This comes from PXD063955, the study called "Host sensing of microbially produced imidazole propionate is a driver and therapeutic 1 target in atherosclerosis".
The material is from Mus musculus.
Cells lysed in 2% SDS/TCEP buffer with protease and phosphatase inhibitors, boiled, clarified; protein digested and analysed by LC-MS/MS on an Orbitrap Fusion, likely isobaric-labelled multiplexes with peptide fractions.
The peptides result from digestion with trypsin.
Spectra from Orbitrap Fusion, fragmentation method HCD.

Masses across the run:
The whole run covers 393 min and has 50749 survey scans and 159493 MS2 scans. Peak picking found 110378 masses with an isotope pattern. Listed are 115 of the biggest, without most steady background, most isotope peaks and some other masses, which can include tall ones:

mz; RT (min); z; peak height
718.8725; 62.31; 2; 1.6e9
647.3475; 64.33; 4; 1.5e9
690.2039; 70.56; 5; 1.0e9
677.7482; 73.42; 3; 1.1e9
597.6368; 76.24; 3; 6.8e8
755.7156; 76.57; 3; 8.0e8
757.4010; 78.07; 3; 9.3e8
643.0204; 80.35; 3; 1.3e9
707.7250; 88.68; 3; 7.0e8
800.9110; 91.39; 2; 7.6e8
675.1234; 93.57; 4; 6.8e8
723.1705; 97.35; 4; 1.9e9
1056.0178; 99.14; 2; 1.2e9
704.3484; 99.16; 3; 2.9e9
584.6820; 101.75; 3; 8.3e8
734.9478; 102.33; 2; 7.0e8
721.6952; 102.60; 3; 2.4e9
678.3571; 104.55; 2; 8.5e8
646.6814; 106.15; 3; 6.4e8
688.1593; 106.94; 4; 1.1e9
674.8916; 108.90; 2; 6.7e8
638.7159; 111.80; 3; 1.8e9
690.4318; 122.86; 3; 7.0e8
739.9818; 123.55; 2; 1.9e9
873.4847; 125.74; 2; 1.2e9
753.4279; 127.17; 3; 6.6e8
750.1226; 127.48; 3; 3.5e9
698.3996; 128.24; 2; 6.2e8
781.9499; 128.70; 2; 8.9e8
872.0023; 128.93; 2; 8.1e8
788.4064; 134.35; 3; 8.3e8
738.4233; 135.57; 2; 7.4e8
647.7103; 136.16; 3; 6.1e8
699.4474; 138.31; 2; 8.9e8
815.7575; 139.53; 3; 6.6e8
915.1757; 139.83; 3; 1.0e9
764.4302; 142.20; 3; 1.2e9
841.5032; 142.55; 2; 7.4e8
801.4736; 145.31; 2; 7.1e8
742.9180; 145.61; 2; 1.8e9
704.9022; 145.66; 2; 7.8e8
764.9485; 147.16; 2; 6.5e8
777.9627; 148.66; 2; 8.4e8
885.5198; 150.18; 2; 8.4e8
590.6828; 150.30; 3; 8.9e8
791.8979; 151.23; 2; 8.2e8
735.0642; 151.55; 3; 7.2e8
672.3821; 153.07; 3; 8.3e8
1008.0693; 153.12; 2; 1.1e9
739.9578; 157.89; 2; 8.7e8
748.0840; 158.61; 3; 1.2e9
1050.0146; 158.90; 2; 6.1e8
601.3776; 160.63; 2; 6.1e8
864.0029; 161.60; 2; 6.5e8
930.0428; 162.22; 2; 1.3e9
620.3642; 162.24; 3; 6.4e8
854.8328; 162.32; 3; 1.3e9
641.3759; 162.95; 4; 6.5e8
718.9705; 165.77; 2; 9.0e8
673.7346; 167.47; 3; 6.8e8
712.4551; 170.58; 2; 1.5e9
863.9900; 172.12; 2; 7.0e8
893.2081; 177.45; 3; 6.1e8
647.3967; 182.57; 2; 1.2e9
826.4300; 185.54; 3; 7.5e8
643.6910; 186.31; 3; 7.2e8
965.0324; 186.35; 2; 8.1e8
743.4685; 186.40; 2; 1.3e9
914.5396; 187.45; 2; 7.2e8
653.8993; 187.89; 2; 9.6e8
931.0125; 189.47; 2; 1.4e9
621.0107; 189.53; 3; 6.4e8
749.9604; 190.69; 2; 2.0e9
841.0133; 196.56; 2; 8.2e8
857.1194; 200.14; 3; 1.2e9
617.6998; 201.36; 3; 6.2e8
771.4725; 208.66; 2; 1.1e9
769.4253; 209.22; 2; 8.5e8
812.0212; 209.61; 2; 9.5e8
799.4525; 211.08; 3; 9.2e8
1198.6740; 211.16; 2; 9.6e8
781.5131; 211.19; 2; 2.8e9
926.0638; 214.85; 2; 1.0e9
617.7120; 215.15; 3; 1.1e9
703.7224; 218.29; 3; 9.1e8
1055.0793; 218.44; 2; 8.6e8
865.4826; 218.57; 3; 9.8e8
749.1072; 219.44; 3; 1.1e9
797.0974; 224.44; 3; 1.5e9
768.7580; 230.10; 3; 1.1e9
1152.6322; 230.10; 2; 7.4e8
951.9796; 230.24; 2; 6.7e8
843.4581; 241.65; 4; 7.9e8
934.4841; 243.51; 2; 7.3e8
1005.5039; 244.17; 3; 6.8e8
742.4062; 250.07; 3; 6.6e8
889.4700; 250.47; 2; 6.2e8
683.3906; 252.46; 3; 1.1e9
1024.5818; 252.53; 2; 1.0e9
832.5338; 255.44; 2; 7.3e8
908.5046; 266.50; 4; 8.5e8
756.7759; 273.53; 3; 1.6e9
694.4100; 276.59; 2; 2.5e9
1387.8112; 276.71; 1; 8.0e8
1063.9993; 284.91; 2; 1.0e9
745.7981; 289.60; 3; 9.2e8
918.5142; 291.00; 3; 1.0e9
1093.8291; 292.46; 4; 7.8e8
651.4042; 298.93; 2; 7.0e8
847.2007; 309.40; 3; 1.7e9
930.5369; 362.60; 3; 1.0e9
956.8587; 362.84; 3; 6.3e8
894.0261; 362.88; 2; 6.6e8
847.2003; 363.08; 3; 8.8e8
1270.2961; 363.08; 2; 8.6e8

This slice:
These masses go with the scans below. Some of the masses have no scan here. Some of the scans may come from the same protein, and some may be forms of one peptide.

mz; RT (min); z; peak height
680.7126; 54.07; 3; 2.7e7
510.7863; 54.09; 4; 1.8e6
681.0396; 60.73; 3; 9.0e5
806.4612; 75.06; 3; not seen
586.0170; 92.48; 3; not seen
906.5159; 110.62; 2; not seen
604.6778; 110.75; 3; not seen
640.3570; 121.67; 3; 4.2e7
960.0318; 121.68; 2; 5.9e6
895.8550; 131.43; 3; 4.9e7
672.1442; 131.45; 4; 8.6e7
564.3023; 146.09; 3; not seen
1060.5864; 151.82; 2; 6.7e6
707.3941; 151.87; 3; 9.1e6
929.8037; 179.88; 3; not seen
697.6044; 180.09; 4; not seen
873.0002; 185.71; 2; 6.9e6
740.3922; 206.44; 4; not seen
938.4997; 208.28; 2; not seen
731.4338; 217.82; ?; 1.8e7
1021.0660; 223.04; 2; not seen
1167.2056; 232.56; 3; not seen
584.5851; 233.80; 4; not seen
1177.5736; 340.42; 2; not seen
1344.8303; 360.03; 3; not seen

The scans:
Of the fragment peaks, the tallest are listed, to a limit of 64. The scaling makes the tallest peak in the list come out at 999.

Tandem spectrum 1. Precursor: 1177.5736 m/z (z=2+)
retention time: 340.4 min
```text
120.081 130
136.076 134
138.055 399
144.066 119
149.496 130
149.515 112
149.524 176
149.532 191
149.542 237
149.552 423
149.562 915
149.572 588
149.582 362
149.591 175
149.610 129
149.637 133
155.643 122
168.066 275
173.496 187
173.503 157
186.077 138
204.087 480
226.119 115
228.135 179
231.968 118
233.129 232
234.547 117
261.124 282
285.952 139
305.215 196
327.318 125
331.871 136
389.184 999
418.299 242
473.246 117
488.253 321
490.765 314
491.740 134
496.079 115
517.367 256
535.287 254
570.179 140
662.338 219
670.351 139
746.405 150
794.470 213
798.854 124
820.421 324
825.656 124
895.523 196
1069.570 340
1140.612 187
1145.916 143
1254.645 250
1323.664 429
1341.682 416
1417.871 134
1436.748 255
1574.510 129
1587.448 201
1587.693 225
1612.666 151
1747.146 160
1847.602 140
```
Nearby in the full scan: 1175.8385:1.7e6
Likeliest peptide: unassigned

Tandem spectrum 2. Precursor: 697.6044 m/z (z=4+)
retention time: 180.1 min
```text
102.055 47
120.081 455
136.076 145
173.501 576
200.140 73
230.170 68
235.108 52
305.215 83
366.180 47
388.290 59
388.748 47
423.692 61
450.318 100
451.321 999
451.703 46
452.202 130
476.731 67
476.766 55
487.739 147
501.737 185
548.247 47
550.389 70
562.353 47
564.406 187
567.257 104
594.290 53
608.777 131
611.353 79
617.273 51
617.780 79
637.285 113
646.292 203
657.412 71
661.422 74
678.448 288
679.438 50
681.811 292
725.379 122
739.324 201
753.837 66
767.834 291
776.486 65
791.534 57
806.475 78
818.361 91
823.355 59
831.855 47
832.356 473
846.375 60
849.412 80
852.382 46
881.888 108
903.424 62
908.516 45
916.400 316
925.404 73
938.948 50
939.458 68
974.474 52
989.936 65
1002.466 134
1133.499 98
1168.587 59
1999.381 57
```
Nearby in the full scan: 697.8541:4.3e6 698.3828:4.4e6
Likeliest peptide: (+304.21)-C(+57.02)EHDGVMTGAN(+0.98)GEVSFINIK(+304.21)
How sure: 99%
From: Eukaryotic translation initiation factor 3 subunit D (Eif3d, O70194)
Marked peaks: 102.055 [immonium E], 120.081 [immonium F], 235.108 [SF internal], 305.215 [intact tag], 366.180 [b3^2], 423.692 [b4^2], 451.321 [y1], 452.202 [b5^2], 501.737 [b6^2], 564.406 [y2], 567.257 [b7^2], 594.290 [b2], 608.777 [b8-H2O^2], 617.780 [b8^2], 637.285 [b9-H2O^2], 646.292 [b9^2], 661.422 [y3-NH3], 678.448 [y3], 681.811 [b10^2], 739.324 [b11^2], 767.834 [b12^2], 791.534 [y4], 823.355 [b13-H2O^2], 832.356 [b13^2], 846.375 [b4], 881.888 [b14^2], 916.400 [b15-H2O^2], 925.404 [b15^2], 974.474 [a6], 989.936 [b16-H2O^2], 1002.466 [b6], 1133.499 [b7]

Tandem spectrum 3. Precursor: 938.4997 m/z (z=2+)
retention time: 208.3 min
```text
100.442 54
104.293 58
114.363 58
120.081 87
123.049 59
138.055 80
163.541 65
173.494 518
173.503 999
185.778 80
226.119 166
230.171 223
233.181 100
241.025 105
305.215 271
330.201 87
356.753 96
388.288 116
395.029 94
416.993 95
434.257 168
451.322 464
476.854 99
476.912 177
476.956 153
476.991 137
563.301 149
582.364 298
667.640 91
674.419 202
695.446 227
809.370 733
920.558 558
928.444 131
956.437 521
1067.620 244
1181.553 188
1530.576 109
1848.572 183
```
Likeliest peptide: (+304.21)-EEMDFPQLMK(+304.21)
How sure: 99%
From: Eukaryotic translation initiation factor 3 subunit D (Eif3d, O70194)
Marked peaks: 120.081 [immonium F], 226.119 [PQ internal], 305.215 [intact tag], 434.257 [b1], 451.322 [y1], 563.301 [b2], 582.364 [y2], 695.446 [y3], 809.370 [b4], 920.558 [y5], 928.444 [a5], 956.437 [b5], 1067.620 [y6], 1181.553 [b7]

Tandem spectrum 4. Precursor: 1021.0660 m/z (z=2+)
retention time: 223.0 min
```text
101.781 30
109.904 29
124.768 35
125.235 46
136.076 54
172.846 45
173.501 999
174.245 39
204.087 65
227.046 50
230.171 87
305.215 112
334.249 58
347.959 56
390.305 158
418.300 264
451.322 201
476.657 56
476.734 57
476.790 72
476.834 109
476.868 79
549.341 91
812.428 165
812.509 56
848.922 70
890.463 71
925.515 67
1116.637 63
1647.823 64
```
Likeliest peptide: (+304.21)-IMPEDIIINC(+57.02)SK(+304.21)
How sure: 99%
From: DNA topoisomerase 1 (Top1, Q04750)
Marked peaks: 305.215 [intact tag], 390.305 [a1], 418.300 [b1], 451.322 [y1], 549.341 [b2], 812.428 [y4], 890.463 [b5], 925.515 [y5], 1116.637 [b7]

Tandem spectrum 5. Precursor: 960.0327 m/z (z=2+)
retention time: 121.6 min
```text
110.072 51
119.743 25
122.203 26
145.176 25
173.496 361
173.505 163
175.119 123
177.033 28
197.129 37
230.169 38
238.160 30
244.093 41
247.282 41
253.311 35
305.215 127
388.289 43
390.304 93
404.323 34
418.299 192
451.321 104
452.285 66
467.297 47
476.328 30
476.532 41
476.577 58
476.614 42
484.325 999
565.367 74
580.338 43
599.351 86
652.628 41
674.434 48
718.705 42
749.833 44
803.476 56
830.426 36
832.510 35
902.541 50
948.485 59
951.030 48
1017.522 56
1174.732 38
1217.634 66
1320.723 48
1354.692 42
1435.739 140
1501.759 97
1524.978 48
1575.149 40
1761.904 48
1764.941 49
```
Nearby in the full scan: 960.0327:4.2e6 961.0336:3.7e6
Likeliest peptide: (+304.21)-IFHTVTTTDDPVIR
How sure: 99%
From: Eukaryotic translation initiation factor 3 subunit D (Eif3d, O70194)
Marked peaks: 110.072 [immonium H], 175.119 [y1], 197.129 [PV internal], 305.215 [intact tag], 390.304 [a1], 418.299 [b1], 467.297 [y4-NH3], 484.325 [y4], 565.367 [b2], 599.351 [y5], 674.434 [a3], 803.476 [b4], 902.541 [b5], 951.030 [prec-H2O^2], 1017.522 [y9], 1217.634 [y11], 1320.723 [b9], 1354.692 [y12], 1435.739 [b10], 1501.759 [y13]

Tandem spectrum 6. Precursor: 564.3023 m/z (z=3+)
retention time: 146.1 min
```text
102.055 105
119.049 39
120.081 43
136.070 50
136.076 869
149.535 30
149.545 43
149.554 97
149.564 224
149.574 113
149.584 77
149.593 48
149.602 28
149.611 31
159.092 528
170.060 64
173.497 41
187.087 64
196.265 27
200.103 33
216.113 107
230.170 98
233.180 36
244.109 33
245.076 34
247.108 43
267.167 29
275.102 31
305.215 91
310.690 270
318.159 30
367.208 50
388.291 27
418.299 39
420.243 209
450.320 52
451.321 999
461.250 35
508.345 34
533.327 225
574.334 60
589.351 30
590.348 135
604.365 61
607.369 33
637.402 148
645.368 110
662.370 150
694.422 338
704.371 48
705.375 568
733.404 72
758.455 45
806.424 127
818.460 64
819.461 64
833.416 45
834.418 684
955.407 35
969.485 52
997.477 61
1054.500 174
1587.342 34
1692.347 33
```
Likeliest peptide: (+304.21)-DLGDEYGWK(+304.21)
How sure: 99%
From: Transmembrane 9 superfamily member 3 (Tm9sf3, Q9ET30)
Marked peaks: 102.055 [immonium E], 136.076 [immonium Y], 159.092 [immonium W], 216.113 [GW-CO internal], 244.109 [GW internal], 245.076 [DE internal], 305.215 [intact tag], 310.690 [y2-NH3^2], 420.243 [b1], 451.321 [y1], 533.327 [b2], 590.348 [b3], 637.402 [y2], 694.422 [y3], 705.375 [b4], 806.424 [a5], 834.418 [b5], 969.485 [a6], 997.477 [b6], 1054.500 [b7]

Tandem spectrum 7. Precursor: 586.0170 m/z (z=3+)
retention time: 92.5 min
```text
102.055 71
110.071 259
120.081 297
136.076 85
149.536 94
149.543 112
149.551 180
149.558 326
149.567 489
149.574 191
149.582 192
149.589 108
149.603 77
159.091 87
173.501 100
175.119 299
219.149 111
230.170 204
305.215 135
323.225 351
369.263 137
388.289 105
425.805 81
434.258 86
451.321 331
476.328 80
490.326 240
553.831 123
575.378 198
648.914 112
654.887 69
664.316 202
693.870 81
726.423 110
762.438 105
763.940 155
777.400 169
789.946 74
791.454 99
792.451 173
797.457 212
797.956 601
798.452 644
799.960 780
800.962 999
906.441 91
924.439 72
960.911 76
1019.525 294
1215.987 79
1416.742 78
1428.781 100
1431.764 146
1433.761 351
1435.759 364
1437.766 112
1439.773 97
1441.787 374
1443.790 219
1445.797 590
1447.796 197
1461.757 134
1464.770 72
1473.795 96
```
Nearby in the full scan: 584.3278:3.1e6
Likeliest peptide: (+304.21)-K(+304.21)LEIGFNGNR
How sure: 99%
From: Transmembrane 9 superfamily member 3 (Tm9sf3, Q9ET30)
Marked peaks: 102.055 [immonium E], 120.081 [immonium F], 175.119 [y1], 305.215 [intact tag], 369.263 [b1^2], 425.805 [b2^2], 490.326 [b3^2], 575.378 [b5^2], 648.914 [b6^2], 664.316 [y6], 777.400 [y7], 906.441 [y8], 1019.525 [y9]

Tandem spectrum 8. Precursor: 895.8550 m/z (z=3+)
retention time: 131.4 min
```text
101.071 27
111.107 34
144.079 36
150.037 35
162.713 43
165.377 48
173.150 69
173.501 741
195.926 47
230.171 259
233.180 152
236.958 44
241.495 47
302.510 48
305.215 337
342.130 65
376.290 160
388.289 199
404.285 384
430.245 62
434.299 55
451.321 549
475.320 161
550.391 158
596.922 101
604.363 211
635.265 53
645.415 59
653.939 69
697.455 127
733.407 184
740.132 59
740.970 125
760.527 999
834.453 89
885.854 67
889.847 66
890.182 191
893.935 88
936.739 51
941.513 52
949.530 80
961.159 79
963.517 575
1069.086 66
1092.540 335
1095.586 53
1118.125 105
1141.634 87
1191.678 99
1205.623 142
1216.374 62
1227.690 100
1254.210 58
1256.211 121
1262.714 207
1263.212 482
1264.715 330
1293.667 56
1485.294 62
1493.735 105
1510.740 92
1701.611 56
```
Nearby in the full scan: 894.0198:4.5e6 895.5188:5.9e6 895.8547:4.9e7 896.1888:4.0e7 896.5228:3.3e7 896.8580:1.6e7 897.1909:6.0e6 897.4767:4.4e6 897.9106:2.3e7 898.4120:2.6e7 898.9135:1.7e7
Likeliest peptide: (+304.21)-VAEETEEISSNK(+304.21)PLVK(+304.21)
How sure: 99%
From: Craniofacial development protein 1 (Cfdp1, O88271)
Marked peaks: 305.215 [intact tag], 376.290 [a1], 404.285 [b1], 451.321 [y1], 475.320 [b2], 550.391 [y2], 596.922 [y5^2], 604.363 [b3], 653.939 [y6^2], 697.455 [y7^2], 733.407 [b4], 740.970 [y8^2], 760.527 [y4], 834.453 [b5], 889.847 [prec-H2O^3], 890.182 [prec-NH3^3], 963.517 [b12^2], 1092.540 [b7], 1118.125 [b15^2], 1141.634 [y15^2], 1205.623 [b8], 1493.735 [b11]

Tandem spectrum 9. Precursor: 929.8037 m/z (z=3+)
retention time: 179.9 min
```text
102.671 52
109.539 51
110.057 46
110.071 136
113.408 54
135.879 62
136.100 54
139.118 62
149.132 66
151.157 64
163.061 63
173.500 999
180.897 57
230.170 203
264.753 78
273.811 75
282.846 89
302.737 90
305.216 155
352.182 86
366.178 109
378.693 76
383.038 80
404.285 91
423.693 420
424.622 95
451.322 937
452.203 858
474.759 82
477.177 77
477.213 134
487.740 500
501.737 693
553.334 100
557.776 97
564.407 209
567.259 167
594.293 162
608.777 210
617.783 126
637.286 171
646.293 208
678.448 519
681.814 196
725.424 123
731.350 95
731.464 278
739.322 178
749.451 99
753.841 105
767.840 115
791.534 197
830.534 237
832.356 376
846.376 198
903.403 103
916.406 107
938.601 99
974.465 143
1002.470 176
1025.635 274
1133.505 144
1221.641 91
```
The same neutral mass as scan 2, in a different charge state and at about the same time. The peaks in common include scan 2's b10^2, b11^2, b12^2, b13^2, y1, y2, y3 and y4.
Likeliest peptide: (+304.21)-C(+57.02)EHDGVMTGAN(+0.98)GEVSFINIK(+304.21)
How sure: 98%
From: Eukaryotic translation initiation factor 3 subunit D (Eif3d, O70194)
Marked peaks: 110.071 [immonium H], 305.216 [intact tag], 366.178 [b3^2], 423.693 [b4^2], 451.322 [y1], 452.203 [b5^2], 501.737 [b6^2], 564.407 [y2], 567.259 [b7^2], 594.293 [b2], 608.777 [b8-H2O^2], 617.783 [b8^2], 637.286 [b9-H2O^2], 646.293 [b9^2], 678.448 [y3], 681.814 [b10^2], 731.350 [b3], 739.322 [b11^2], 767.840 [b12^2], 791.534 [y4], 832.356 [b13^2], 846.376 [b4], 903.403 [b5], 916.406 [b15-H2O^2], 938.601 [y5], 1002.470 [b6], 1025.635 [y6], 1133.505 [b7]

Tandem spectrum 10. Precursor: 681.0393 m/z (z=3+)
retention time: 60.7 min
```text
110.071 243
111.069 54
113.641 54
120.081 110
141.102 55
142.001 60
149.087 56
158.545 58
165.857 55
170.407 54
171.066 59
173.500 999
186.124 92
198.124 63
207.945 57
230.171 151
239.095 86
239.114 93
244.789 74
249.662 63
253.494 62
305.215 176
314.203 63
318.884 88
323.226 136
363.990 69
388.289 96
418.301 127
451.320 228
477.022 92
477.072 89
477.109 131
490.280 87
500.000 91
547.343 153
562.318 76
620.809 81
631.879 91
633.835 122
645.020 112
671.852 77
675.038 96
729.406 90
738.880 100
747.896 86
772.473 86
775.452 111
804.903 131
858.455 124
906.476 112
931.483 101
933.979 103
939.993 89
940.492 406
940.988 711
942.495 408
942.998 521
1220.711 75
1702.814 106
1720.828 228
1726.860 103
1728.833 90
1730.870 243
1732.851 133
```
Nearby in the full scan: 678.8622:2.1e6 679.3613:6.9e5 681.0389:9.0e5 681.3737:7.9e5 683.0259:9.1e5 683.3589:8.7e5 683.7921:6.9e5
Likeliest peptide: (+304.21)-LEVQ(+0.98)ATDREENK(+304.21)
How sure: 70%
From: DNA topoisomerase 1 (Top1, Q04750), if the peptide is right
Marked peaks: 305.215 [intact tag], 418.301 [b1], 451.320 [y1], 490.280 [y5^2], 547.343 [b2], 633.835 [y8^2], 675.038 [prec-H2O^3], 738.880 [b10^2], 747.896 [y10^2], 775.452 [b4]

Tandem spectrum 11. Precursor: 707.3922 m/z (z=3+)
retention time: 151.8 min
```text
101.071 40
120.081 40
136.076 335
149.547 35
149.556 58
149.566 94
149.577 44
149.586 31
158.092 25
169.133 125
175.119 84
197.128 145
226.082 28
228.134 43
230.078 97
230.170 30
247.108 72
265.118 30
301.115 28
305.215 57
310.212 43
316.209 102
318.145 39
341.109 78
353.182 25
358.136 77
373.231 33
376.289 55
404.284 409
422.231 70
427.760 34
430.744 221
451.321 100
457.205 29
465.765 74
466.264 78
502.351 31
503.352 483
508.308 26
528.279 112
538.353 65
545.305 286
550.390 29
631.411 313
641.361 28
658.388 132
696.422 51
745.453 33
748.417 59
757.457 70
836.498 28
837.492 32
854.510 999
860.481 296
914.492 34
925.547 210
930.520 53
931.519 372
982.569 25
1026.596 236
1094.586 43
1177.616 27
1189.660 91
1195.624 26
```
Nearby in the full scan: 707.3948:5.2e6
Likeliest peptide: (+304.21)-VVQNDAYTAPVLPSSVR
How sure: 99%
From: Polymerase delta-interacting protein 3 (Poldip3, Q8BG81)
Marked peaks: 101.071 [immonium Q], 136.076 [immonium Y], 158.092 [y1-NH3], 169.133 [PV-CO internal], 175.119 [y1], 197.128 [PV internal], 228.134 [VQ internal], 230.078 [ND internal], 247.108 [YT-H2O internal], 265.118 [YT internal], 301.115 [NDA internal], 305.215 [intact tag], 310.212 [PVL internal], 358.136 [QND internal], 376.289 [a1], 404.284 [b1], 427.760 [y8^2], 457.205 [VQND internal], 503.352 [b2], 528.279 [y5-NH3], 545.305 [y5], 631.411 [b3], 641.361 [y6-NH3], 658.388 [y6], 745.453 [b4], 757.457 [y7], 836.498 [y8-H2O], 837.492 [y8-NH3], 854.510 [y8], 860.481 [b5], 914.492 [b6-NH3], 925.547 [y9], 931.519 [b6], 1026.596 [y10], 1094.586 [b7], 1177.616 [b8-H2O], 1189.660 [y11], 1195.624 [b8]

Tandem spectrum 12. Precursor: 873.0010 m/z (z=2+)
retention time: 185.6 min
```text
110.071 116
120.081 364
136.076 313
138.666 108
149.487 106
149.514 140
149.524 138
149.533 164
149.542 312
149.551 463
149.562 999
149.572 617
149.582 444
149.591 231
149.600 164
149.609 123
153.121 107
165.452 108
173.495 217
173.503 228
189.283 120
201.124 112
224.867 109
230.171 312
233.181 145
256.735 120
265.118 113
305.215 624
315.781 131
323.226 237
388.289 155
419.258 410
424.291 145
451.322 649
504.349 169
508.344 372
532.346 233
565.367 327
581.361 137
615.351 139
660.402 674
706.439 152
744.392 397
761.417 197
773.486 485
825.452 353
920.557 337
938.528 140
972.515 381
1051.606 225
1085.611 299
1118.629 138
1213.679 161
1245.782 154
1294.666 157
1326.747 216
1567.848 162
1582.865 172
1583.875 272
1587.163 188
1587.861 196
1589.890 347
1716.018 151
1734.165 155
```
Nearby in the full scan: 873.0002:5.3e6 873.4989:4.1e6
Likeliest peptide: (+304.21)-NLQLFMENK(+304.21)
How sure: 99%
From: DNA topoisomerase 1 (Top1, Q04750)
Marked peaks: 120.081 [immonium F], 305.215 [intact tag], 419.258 [b1], 451.322 [y1], 504.349 [a2], 532.346 [b2], 565.367 [y2], 660.402 [b3], 773.486 [b4], 825.452 [y4], 920.557 [b5], 972.515 [y5], 1051.606 [b6], 1085.611 [y6], 1213.679 [y7], 1294.666 [b8], 1326.747 [y8]

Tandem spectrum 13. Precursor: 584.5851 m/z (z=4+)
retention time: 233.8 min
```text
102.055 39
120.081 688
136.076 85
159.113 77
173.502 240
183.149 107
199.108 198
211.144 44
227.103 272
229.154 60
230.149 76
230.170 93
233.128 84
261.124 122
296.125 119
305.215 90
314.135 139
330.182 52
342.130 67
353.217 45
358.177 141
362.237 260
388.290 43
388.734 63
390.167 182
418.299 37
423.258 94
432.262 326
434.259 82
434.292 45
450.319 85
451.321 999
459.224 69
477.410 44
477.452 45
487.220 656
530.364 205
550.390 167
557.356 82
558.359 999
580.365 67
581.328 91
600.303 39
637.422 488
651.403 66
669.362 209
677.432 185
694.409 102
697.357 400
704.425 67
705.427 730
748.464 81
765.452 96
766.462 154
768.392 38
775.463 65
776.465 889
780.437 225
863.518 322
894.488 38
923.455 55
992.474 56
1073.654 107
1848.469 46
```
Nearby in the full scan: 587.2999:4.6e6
Likeliest peptide: (+304.21)-GPVFAPPYEPLPESVK(+304.21)
How sure: 99%
From: DNA topoisomerase 1 (Top1, Q04750)
Marked peaks: 102.055 [immonium E], 120.081 [immonium F], 136.076 [immonium Y], 183.149 [PL-CO internal], 199.108 [EP-CO internal], 211.144 [PL internal], 227.103 [EP internal], 233.128 [PY-CO internal], 261.124 [PY internal], 296.125 [PES-H2O internal], 305.215 [intact tag], 314.135 [PES internal], 358.177 [PPY internal], 362.237 [b1], 390.167 [PYE internal], 423.258 [y5-H2O^2], 432.262 [y5^2], 434.292 [y1-NH3], 451.321 [y1], 487.220 [PPYE internal], 530.364 [a3], 550.390 [y2], 558.359 [b3], 600.303 [PYEPL internal], 637.422 [y3], 677.432 [a4], 697.357 [PPYEPL internal], 705.427 [b4], 748.464 [a5], 766.462 [y4], 776.465 [b5], 780.437 [y11^2], 863.518 [y5], 1073.654 [y7]

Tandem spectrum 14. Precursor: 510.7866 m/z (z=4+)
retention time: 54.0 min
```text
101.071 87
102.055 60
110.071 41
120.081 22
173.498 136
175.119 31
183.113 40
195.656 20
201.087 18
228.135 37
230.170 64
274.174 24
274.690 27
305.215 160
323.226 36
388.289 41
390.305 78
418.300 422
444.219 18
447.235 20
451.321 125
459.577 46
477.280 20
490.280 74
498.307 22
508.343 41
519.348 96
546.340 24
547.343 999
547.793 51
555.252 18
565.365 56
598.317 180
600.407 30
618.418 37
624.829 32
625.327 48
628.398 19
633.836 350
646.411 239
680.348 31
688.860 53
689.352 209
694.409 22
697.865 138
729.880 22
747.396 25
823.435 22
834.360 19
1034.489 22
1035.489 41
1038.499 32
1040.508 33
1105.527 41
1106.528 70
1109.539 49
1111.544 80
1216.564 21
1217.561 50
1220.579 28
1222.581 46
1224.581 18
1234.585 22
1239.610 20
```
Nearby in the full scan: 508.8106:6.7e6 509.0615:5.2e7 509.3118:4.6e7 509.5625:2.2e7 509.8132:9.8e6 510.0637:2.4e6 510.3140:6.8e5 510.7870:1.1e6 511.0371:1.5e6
Likeliest peptide: (+304.21)-LEVQATDREENK(+304.21)
How sure: 99%
From: DNA topoisomerase 1 (Top1, Q04750)
Marked peaks: 101.071 [immonium Q], 102.055 [immonium E], 228.135 [VQ internal], 305.215 [intact tag], 390.305 [a1], 418.300 [b1], 444.219 [ATDR internal], 451.321 [y1], 490.280 [y5^2], 519.348 [a2], 547.343 [b2], 547.793 [y6^2], 565.365 [y2], 598.317 [y7^2], 618.418 [a3], 624.829 [y8-H2O^2], 625.327 [y8-NH3^2], 628.398 [b3-H2O], 633.836 [y8^2], 646.411 [b3], 688.860 [y9-H2O^2], 689.352 [y9-NH3^2], 694.409 [y3], 697.865 [y9^2], 729.880 [b10-NH3^2], 747.396 [y10^2]

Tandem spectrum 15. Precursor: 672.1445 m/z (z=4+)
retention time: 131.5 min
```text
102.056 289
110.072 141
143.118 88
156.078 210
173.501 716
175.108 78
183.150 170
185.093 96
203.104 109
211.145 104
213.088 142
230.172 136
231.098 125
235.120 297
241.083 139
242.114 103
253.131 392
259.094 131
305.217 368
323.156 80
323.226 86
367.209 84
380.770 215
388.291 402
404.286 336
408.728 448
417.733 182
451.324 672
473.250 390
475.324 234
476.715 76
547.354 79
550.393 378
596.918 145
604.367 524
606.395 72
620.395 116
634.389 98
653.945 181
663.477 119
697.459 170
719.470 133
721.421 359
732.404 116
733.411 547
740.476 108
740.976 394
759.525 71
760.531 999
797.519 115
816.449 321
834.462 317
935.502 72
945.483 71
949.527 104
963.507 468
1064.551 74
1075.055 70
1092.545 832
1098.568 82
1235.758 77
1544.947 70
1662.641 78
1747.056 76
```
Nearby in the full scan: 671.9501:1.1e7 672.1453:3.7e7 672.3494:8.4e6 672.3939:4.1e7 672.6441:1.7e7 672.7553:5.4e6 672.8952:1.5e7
The same neutral mass as scan 8, in a different charge state and at about the same time. Recurring here: that scan's b7, y1, y2, y4, y5^2, y6^2, y7^2 and y8^2.
Likeliest peptide: (+304.21)-VAEETEEISSNK(+304.21)PLVK(+304.21)
How sure: 99%
From: Craniofacial development protein 1 (Cfdp1, O88271)
Marked peaks: 102.056 [immonium E], 183.150 [PL-CO internal], 203.104 [ET-CO internal], 211.145 [PL internal], 213.088 [ET-H2O internal], 231.098 [ET internal], 241.083 [EE-H2O internal], 259.094 [EE internal], 305.217 [intact tag], 380.770 [y4^2], 404.286 [b1], 451.324 [y1], 475.324 [b2], 547.354 [NK(+304.21) internal], 550.393 [y2], 596.918 [y5^2], 604.367 [b3], 634.389 [SNK(+304.21) internal], 653.945 [y6^2], 663.477 [y3], 697.459 [y7^2], 721.421 [SSNK(+304.21) internal], 733.411 [b4], 740.976 [y8^2], 760.531 [y4], 797.519 [y9^2], 816.449 [b5-H2O], 834.462 [b5], 935.502 [a6], 945.483 [b6-H2O], 963.507 [b6], 1064.551 [a7], 1092.545 [b7]

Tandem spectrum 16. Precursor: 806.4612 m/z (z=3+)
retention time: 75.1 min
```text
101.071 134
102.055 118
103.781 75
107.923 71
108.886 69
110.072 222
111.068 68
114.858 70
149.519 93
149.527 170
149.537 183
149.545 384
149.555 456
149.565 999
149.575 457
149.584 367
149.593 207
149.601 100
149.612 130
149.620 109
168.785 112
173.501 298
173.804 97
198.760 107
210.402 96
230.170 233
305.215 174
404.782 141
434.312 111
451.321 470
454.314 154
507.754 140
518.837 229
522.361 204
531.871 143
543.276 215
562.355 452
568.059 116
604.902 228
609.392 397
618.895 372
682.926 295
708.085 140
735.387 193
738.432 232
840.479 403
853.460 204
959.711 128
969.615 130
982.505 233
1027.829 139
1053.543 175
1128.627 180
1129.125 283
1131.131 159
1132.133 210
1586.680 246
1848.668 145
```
Likeliest peptide: (+304.21)-K(+304.21)AVESIQAEDESAK(+304.21)
How sure: 99%
From: E3 ubiquitin-protein transferase MAEA (Maea, Q4VC33)
Marked peaks: 101.071 [immonium Q], 102.055 [immonium E], 305.215 [intact tag], 404.782 [b2^2], 451.321 [y1], 454.314 [b3^2], 518.837 [b4^2], 522.361 [y2], 562.355 [b5^2], 609.392 [y3], 618.895 [b6^2], 682.926 [b7^2], 738.432 [y4], 840.479 [b10^2], 853.460 [y5], 982.505 [y6], 1053.543 [y7]

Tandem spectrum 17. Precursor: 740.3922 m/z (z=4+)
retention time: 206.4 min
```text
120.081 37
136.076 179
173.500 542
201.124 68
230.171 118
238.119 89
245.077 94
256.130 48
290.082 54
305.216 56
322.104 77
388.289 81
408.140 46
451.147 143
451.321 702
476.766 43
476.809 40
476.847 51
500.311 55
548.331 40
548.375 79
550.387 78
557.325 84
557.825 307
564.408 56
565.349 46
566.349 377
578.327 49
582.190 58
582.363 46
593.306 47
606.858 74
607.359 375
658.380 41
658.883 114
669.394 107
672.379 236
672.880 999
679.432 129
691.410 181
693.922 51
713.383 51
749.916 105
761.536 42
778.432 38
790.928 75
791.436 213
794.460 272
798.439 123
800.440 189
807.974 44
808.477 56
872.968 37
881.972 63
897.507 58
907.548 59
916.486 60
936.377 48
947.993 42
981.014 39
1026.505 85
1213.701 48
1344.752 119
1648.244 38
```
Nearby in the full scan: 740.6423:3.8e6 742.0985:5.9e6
Likeliest peptide: (+304.21)-FK(+304.21)DDVMPGTYC(+57.02)EIDLDK(+304.21)
How sure: 99%
From: Transmembrane 9 superfamily member 3 (Tm9sf3, Q9ET30)
Marked peaks: 120.081 [immonium F], 136.076 [immonium Y], 238.119 [PGT-H2O internal], 256.130 [PGT internal], 290.082 [C(+57.02)E internal], 305.216 [intact tag], 451.321 [y1], 500.311 [b3^2], 557.825 [b4^2], 566.349 [y2], 607.359 [b5^2], 672.880 [b6^2], 679.432 [y3], 749.916 [b8^2], 791.436 [b9-H2O^2], 794.460 [y4], 800.440 [b9^2], 872.968 [b10-H2O^2], 881.972 [b10^2], 907.548 [y5], 1026.505 [b12^2], 1213.701 [b5], 1344.752 [b6]

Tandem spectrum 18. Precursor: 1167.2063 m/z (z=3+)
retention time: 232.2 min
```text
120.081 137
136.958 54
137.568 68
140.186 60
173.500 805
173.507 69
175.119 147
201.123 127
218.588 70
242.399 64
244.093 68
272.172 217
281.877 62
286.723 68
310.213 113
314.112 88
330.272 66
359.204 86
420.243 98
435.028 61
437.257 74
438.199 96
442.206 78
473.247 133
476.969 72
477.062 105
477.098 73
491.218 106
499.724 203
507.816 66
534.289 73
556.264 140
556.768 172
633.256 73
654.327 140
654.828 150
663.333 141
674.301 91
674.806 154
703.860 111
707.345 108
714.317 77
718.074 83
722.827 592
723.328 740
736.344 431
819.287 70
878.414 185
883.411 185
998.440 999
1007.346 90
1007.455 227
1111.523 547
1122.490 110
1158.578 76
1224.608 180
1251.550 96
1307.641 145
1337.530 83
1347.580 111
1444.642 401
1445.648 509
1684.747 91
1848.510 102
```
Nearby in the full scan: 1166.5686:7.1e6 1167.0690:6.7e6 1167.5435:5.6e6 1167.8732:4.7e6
Likeliest peptide: (+304.21)-DNSDFDLLTVSETANEPPQDEGNSFNSPR
How sure: 99%
From: Eukaryotic translation initiation factor 3 subunit D (Eif3d, O70194)
Marked peaks: 120.081 [immonium F], 175.119 [y1], 201.123 [TV internal], 244.093 [NE internal], 272.172 [y2], 359.204 [y3], 420.243 [b1], 438.199 [NEPP internal], 473.247 [y4], 491.218 [DFDL internal], 534.289 [b2], 674.301 [y12^2], 707.345 [y6], 714.317 [y13-NH3^2], 722.827 [y13^2], 723.328 [y13^2 13C], 736.344 [b4], 878.414 [y8], 883.411 [b5], 998.440 [b6], 1007.455 [y9], 1111.523 [b7], 1122.490 [y10], 1224.608 [b8], 1307.641 [b9-H2O], 1444.642 [y13], 1445.648 [y13 13C]

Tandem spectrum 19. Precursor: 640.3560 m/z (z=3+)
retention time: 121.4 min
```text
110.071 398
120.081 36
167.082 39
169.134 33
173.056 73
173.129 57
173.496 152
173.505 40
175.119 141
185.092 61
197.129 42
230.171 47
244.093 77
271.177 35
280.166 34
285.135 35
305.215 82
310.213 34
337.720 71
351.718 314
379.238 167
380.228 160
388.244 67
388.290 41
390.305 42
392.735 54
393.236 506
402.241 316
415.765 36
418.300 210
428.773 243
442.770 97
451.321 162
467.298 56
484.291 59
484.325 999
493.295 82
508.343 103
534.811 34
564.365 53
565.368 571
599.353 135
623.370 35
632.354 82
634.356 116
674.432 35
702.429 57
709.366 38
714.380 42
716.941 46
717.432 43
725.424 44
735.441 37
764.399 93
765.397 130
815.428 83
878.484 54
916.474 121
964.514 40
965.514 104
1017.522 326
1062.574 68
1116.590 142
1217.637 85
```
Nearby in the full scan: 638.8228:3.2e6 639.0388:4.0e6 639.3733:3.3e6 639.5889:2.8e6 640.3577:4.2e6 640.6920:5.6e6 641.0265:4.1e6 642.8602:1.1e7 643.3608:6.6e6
Same neutral mass as scan 5, at another charge and at about the same time. The peaks in common include scan 5's b1, b2, y1, y4, y5, y9 and y11.
Likeliest peptide: (+304.21)-IFHTVTTTDDPVIR
How sure: 99%
From: Eukaryotic translation initiation factor 3 subunit D (Eif3d, O70194)
Marked peaks: 110.071 [immonium H], 120.081 [immonium F], 169.134 [PV-CO internal], 175.119 [y1], 197.129 [PV internal], 271.177 [y2-NH3], 285.135 [FH internal], 305.215 [intact tag], 310.213 [PVI internal], 351.718 [b3^2], 390.305 [a1], 393.236 [b4-H2O^2], 402.241 [b4^2], 418.300 [b1], 442.770 [b5-H2O^2], 467.298 [y4-NH3], 484.325 [y4], 493.295 [b6-H2O^2], 565.368 [b2], 599.353 [y5], 634.356 [prec-H2O^3], 674.432 [a3], 702.429 [b3], 709.366 [b10-H2O^2], 714.380 [y6], 815.428 [y7], 916.474 [y8], 1017.522 [y9], 1116.590 [y10], 1217.637 [y11]

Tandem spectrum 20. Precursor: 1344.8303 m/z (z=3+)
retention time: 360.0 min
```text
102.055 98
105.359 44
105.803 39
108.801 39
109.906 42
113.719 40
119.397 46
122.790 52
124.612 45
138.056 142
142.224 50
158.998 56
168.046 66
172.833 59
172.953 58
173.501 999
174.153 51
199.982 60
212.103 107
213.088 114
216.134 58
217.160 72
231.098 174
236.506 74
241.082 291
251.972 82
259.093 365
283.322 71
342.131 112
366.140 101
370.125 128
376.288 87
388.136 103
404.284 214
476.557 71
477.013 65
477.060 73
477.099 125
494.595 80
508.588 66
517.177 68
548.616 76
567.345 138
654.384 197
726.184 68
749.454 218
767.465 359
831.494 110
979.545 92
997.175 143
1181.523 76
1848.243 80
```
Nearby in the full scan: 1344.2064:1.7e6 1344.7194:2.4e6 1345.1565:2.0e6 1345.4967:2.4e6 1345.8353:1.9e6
Likeliest peptide: (+304.21)-VYSLPDGT(+79.97)FSSEEDEEDEEEEEEEEEEEET(+79.97)
How sure: 30%
Close rivals: (+304.21)-VYSLPDGTFS(+79.97)SEEDEEDEEEEEEEEEEEET(+79.97) (10%); (+304.21)-VYSLPDGTFSS(+79.97)EEDEEDEEEEEEEEEEEET(+79.97) (5%); (+304.21)-VYSLPDGT(+79.97)FSS(+79.97)EEDEEDEEEEEEEEEEEET (5%)
The doubt is over which residue is modified.
From: Eukaryotic translation initiation factor 3 subunit D (Eif3d, O70194), if the peptide is right
Marked peaks for the first candidate: 102.055 [y1-H3PO4], 231.098 [y2-H3PO4], 370.125 [EEE-H2O internal], 376.288 [a1], 388.136 [EEE internal], 404.284 [b1], 517.177 [EEEE internal], 567.345 [b2], 654.384 [b3], 749.454 [b4-H2O], 767.465 [b4], 979.545 [b6]

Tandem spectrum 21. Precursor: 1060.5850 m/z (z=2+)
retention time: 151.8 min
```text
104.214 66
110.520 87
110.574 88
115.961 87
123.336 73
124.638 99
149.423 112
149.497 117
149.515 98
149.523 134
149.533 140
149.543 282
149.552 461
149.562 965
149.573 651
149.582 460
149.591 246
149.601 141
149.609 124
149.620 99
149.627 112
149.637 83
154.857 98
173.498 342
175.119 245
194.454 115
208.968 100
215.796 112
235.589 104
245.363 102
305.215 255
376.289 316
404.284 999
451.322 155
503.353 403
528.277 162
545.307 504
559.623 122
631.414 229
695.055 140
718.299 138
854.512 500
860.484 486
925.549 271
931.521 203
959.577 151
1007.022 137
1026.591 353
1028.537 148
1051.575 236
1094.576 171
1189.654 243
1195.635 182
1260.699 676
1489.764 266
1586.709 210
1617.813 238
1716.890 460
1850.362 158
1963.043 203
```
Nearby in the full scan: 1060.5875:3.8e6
The same neutral mass as scan 11, in a different charge state and at about the same time. Recurring here: scan 11's b7, b8, y1, y5, y8, y9, y10 and y11.
Likeliest peptide: (+304.21)-VVQNDAYTAPVLPSSVR
How sure: 99%
From: Polymerase delta-interacting protein 3 (Poldip3, Q8BG81)
Marked peaks: 175.119 [y1], 305.215 [intact tag], 376.289 [a1], 404.284 [b1], 503.353 [b2], 528.277 [y5-NH3], 545.307 [y5], 631.414 [b3], 854.512 [y8], 860.484 [b5], 925.549 [y9], 931.521 [b6], 1026.591 [y10], 1051.575 [prec-H2O^2], 1094.576 [b7], 1189.654 [y11], 1195.635 [b8], 1260.699 [y12], 1489.764 [y14], 1617.813 [y15], 1716.890 [y16]

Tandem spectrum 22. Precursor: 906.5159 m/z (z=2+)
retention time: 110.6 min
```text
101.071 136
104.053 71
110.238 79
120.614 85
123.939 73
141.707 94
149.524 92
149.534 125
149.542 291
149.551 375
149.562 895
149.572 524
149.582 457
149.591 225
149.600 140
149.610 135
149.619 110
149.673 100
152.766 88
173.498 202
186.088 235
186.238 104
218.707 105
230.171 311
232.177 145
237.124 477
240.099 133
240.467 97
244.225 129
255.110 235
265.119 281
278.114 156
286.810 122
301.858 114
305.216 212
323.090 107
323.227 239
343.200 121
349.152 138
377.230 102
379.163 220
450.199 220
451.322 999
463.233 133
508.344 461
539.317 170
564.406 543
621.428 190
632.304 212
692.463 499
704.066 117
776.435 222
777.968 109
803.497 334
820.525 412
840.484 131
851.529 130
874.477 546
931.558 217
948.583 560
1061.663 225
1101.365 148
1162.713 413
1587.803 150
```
Likeliest peptide: TYNASITLQQQLK(+304.21)
How sure: 99%
From: DNA topoisomerase 1 (Top1, Q04750)
Marked peaks: 101.071 [immonium Q], 237.124 [a2], 265.119 [b2], 305.216 [intact tag], 343.200 [TLQ internal], 349.152 [YNA internal], 379.163 [b3], 450.199 [b4], 451.322 [y1], 564.406 [y2], 632.304 [b6-H2O], 692.463 [y3], 803.497 [y4-NH3], 820.525 [y4], 931.558 [y5-NH3], 948.583 [y5], 1061.663 [y6], 1162.713 [y7]

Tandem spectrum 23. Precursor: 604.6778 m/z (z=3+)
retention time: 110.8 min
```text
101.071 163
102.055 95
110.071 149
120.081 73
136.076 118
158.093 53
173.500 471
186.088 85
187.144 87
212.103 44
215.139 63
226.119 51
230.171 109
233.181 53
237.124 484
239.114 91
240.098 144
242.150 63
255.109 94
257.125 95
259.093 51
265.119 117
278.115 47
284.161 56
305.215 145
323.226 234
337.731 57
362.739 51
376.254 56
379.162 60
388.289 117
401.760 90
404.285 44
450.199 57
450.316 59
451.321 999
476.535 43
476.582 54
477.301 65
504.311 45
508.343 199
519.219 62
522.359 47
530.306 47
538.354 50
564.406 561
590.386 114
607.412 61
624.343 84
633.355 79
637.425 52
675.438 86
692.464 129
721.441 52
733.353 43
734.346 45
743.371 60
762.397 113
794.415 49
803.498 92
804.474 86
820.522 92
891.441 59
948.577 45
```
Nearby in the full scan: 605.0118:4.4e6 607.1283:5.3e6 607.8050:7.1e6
The same neutral mass as scan 22, in a different charge state and at about the same time. Recurring here: that scan's b2, b3, b4, y1, y2, y3, y4 and y5.
Likeliest peptide: TYNASITLQQQLK(+304.21)
How sure: 99%
From: DNA topoisomerase 1 (Top1, Q04750)
Marked peaks: 101.071 [immonium Q], 136.076 [immonium Y], 158.093 [NA-CO internal], 186.088 [NA internal], 187.144 [IT-CO internal], 215.139 [IT internal], 237.124 [a2], 242.150 [LQ internal], 257.125 [QQ internal], 265.119 [b2], 278.115 [YN internal], 305.215 [intact tag], 379.162 [b3], 450.199 [b4], 451.321 [y1], 519.219 [b5-H2O], 564.406 [y2], 675.438 [y3-NH3], 692.464 [y3], 733.353 [b7-H2O], 803.498 [y4-NH3], 820.522 [y4], 948.577 [y5]

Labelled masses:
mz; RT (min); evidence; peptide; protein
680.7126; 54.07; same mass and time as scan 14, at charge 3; (+304.21)-LEVQATDREENK(+304.21); Top1
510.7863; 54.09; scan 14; (+304.21)-LEVQATDREENK(+304.21); Top1
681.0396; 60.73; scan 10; (+304.21)-LEVQ(+0.98)ATDREENK(+304.21) (uncertain); Top1, if the peptide is right
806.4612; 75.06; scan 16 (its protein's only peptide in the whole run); (+304.21)-K(+304.21)AVESIQAEDESAK(+304.21); Maea (rests on one peptide)
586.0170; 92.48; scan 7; (+304.21)-K(+304.21)LEIGFNGNR; Tm9sf3
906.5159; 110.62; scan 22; TYNASITLQQQLK(+304.21); Top1
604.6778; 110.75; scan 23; TYNASITLQQQLK(+304.21); Top1
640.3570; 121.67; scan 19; (+304.21)-IFHTVTTTDDPVIR; Eif3d
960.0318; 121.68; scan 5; (+304.21)-IFHTVTTTDDPVIR; Eif3d
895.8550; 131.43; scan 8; (+304.21)-VAEETEEISSNK(+304.21)PLVK(+304.21); Cfdp1
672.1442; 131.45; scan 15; (+304.21)-VAEETEEISSNK(+304.21)PLVK(+304.21); Cfdp1
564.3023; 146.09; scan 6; (+304.21)-DLGDEYGWK(+304.21); Tm9sf3
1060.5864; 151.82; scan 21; (+304.21)-VVQNDAYTAPVLPSSVR; Poldip3
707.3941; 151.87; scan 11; (+304.21)-VVQNDAYTAPVLPSSVR; Poldip3
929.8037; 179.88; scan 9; (+304.21)-C(+57.02)EHDGVMTGAN(+0.98)GEVSFINIK(+304.21); Eif3d
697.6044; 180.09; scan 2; (+304.21)-C(+57.02)EHDGVMTGAN(+0.98)GEVSFINIK(+304.21); Eif3d
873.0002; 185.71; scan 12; (+304.21)-NLQLFMENK(+304.21); Top1
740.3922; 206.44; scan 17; (+304.21)-FK(+304.21)DDVMPGTYC(+57.02)EIDLDK(+304.21); Tm9sf3
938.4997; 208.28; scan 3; (+304.21)-EEMDFPQLMK(+304.21); Eif3d
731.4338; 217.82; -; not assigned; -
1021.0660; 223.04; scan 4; (+304.21)-IMPEDIIINC(+57.02)SK(+304.21); Top1
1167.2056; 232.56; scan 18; (+304.21)-DNSDFDLLTVSETANEPPQDEGNSFNSPR; Eif3d
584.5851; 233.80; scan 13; (+304.21)-GPVFAPPYEPLPESVK(+304.21); Top1
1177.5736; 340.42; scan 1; not assigned; -
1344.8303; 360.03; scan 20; (+304.21)-VYSLPDGT(+79.97)FSSEEDEEDEEEEEEEEEEEET(+79.97) (only a guess); Eif3d, if the peptide is right

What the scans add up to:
- Scans 2, 3, 5, 9, 18 and 19: 4 peptides of Eukaryotic translation initiation factor 3 subunit D (Eif3d, O70194). These scans cover residues 172-181, 223-236, 282-310 and 375-394 of its 548 residues. Scan 20 may belong here too.
- Scans 4, 12, 13, 14, 22 and 23: 5 peptides of DNA topoisomerase 1 (Top1, Q04750). These scans cover residues 226-241, 379-390, 552-560, 593-605 and 703-714 of its 767 residues. Scan 10 may belong here too.
- Scans 6, 7 and 17: 3 peptides of Transmembrane 9 superfamily member 3 (Tm9sf3, Q9ET30). These scans cover residues 96-112, 158-167 and 265-273 of its 587 residues.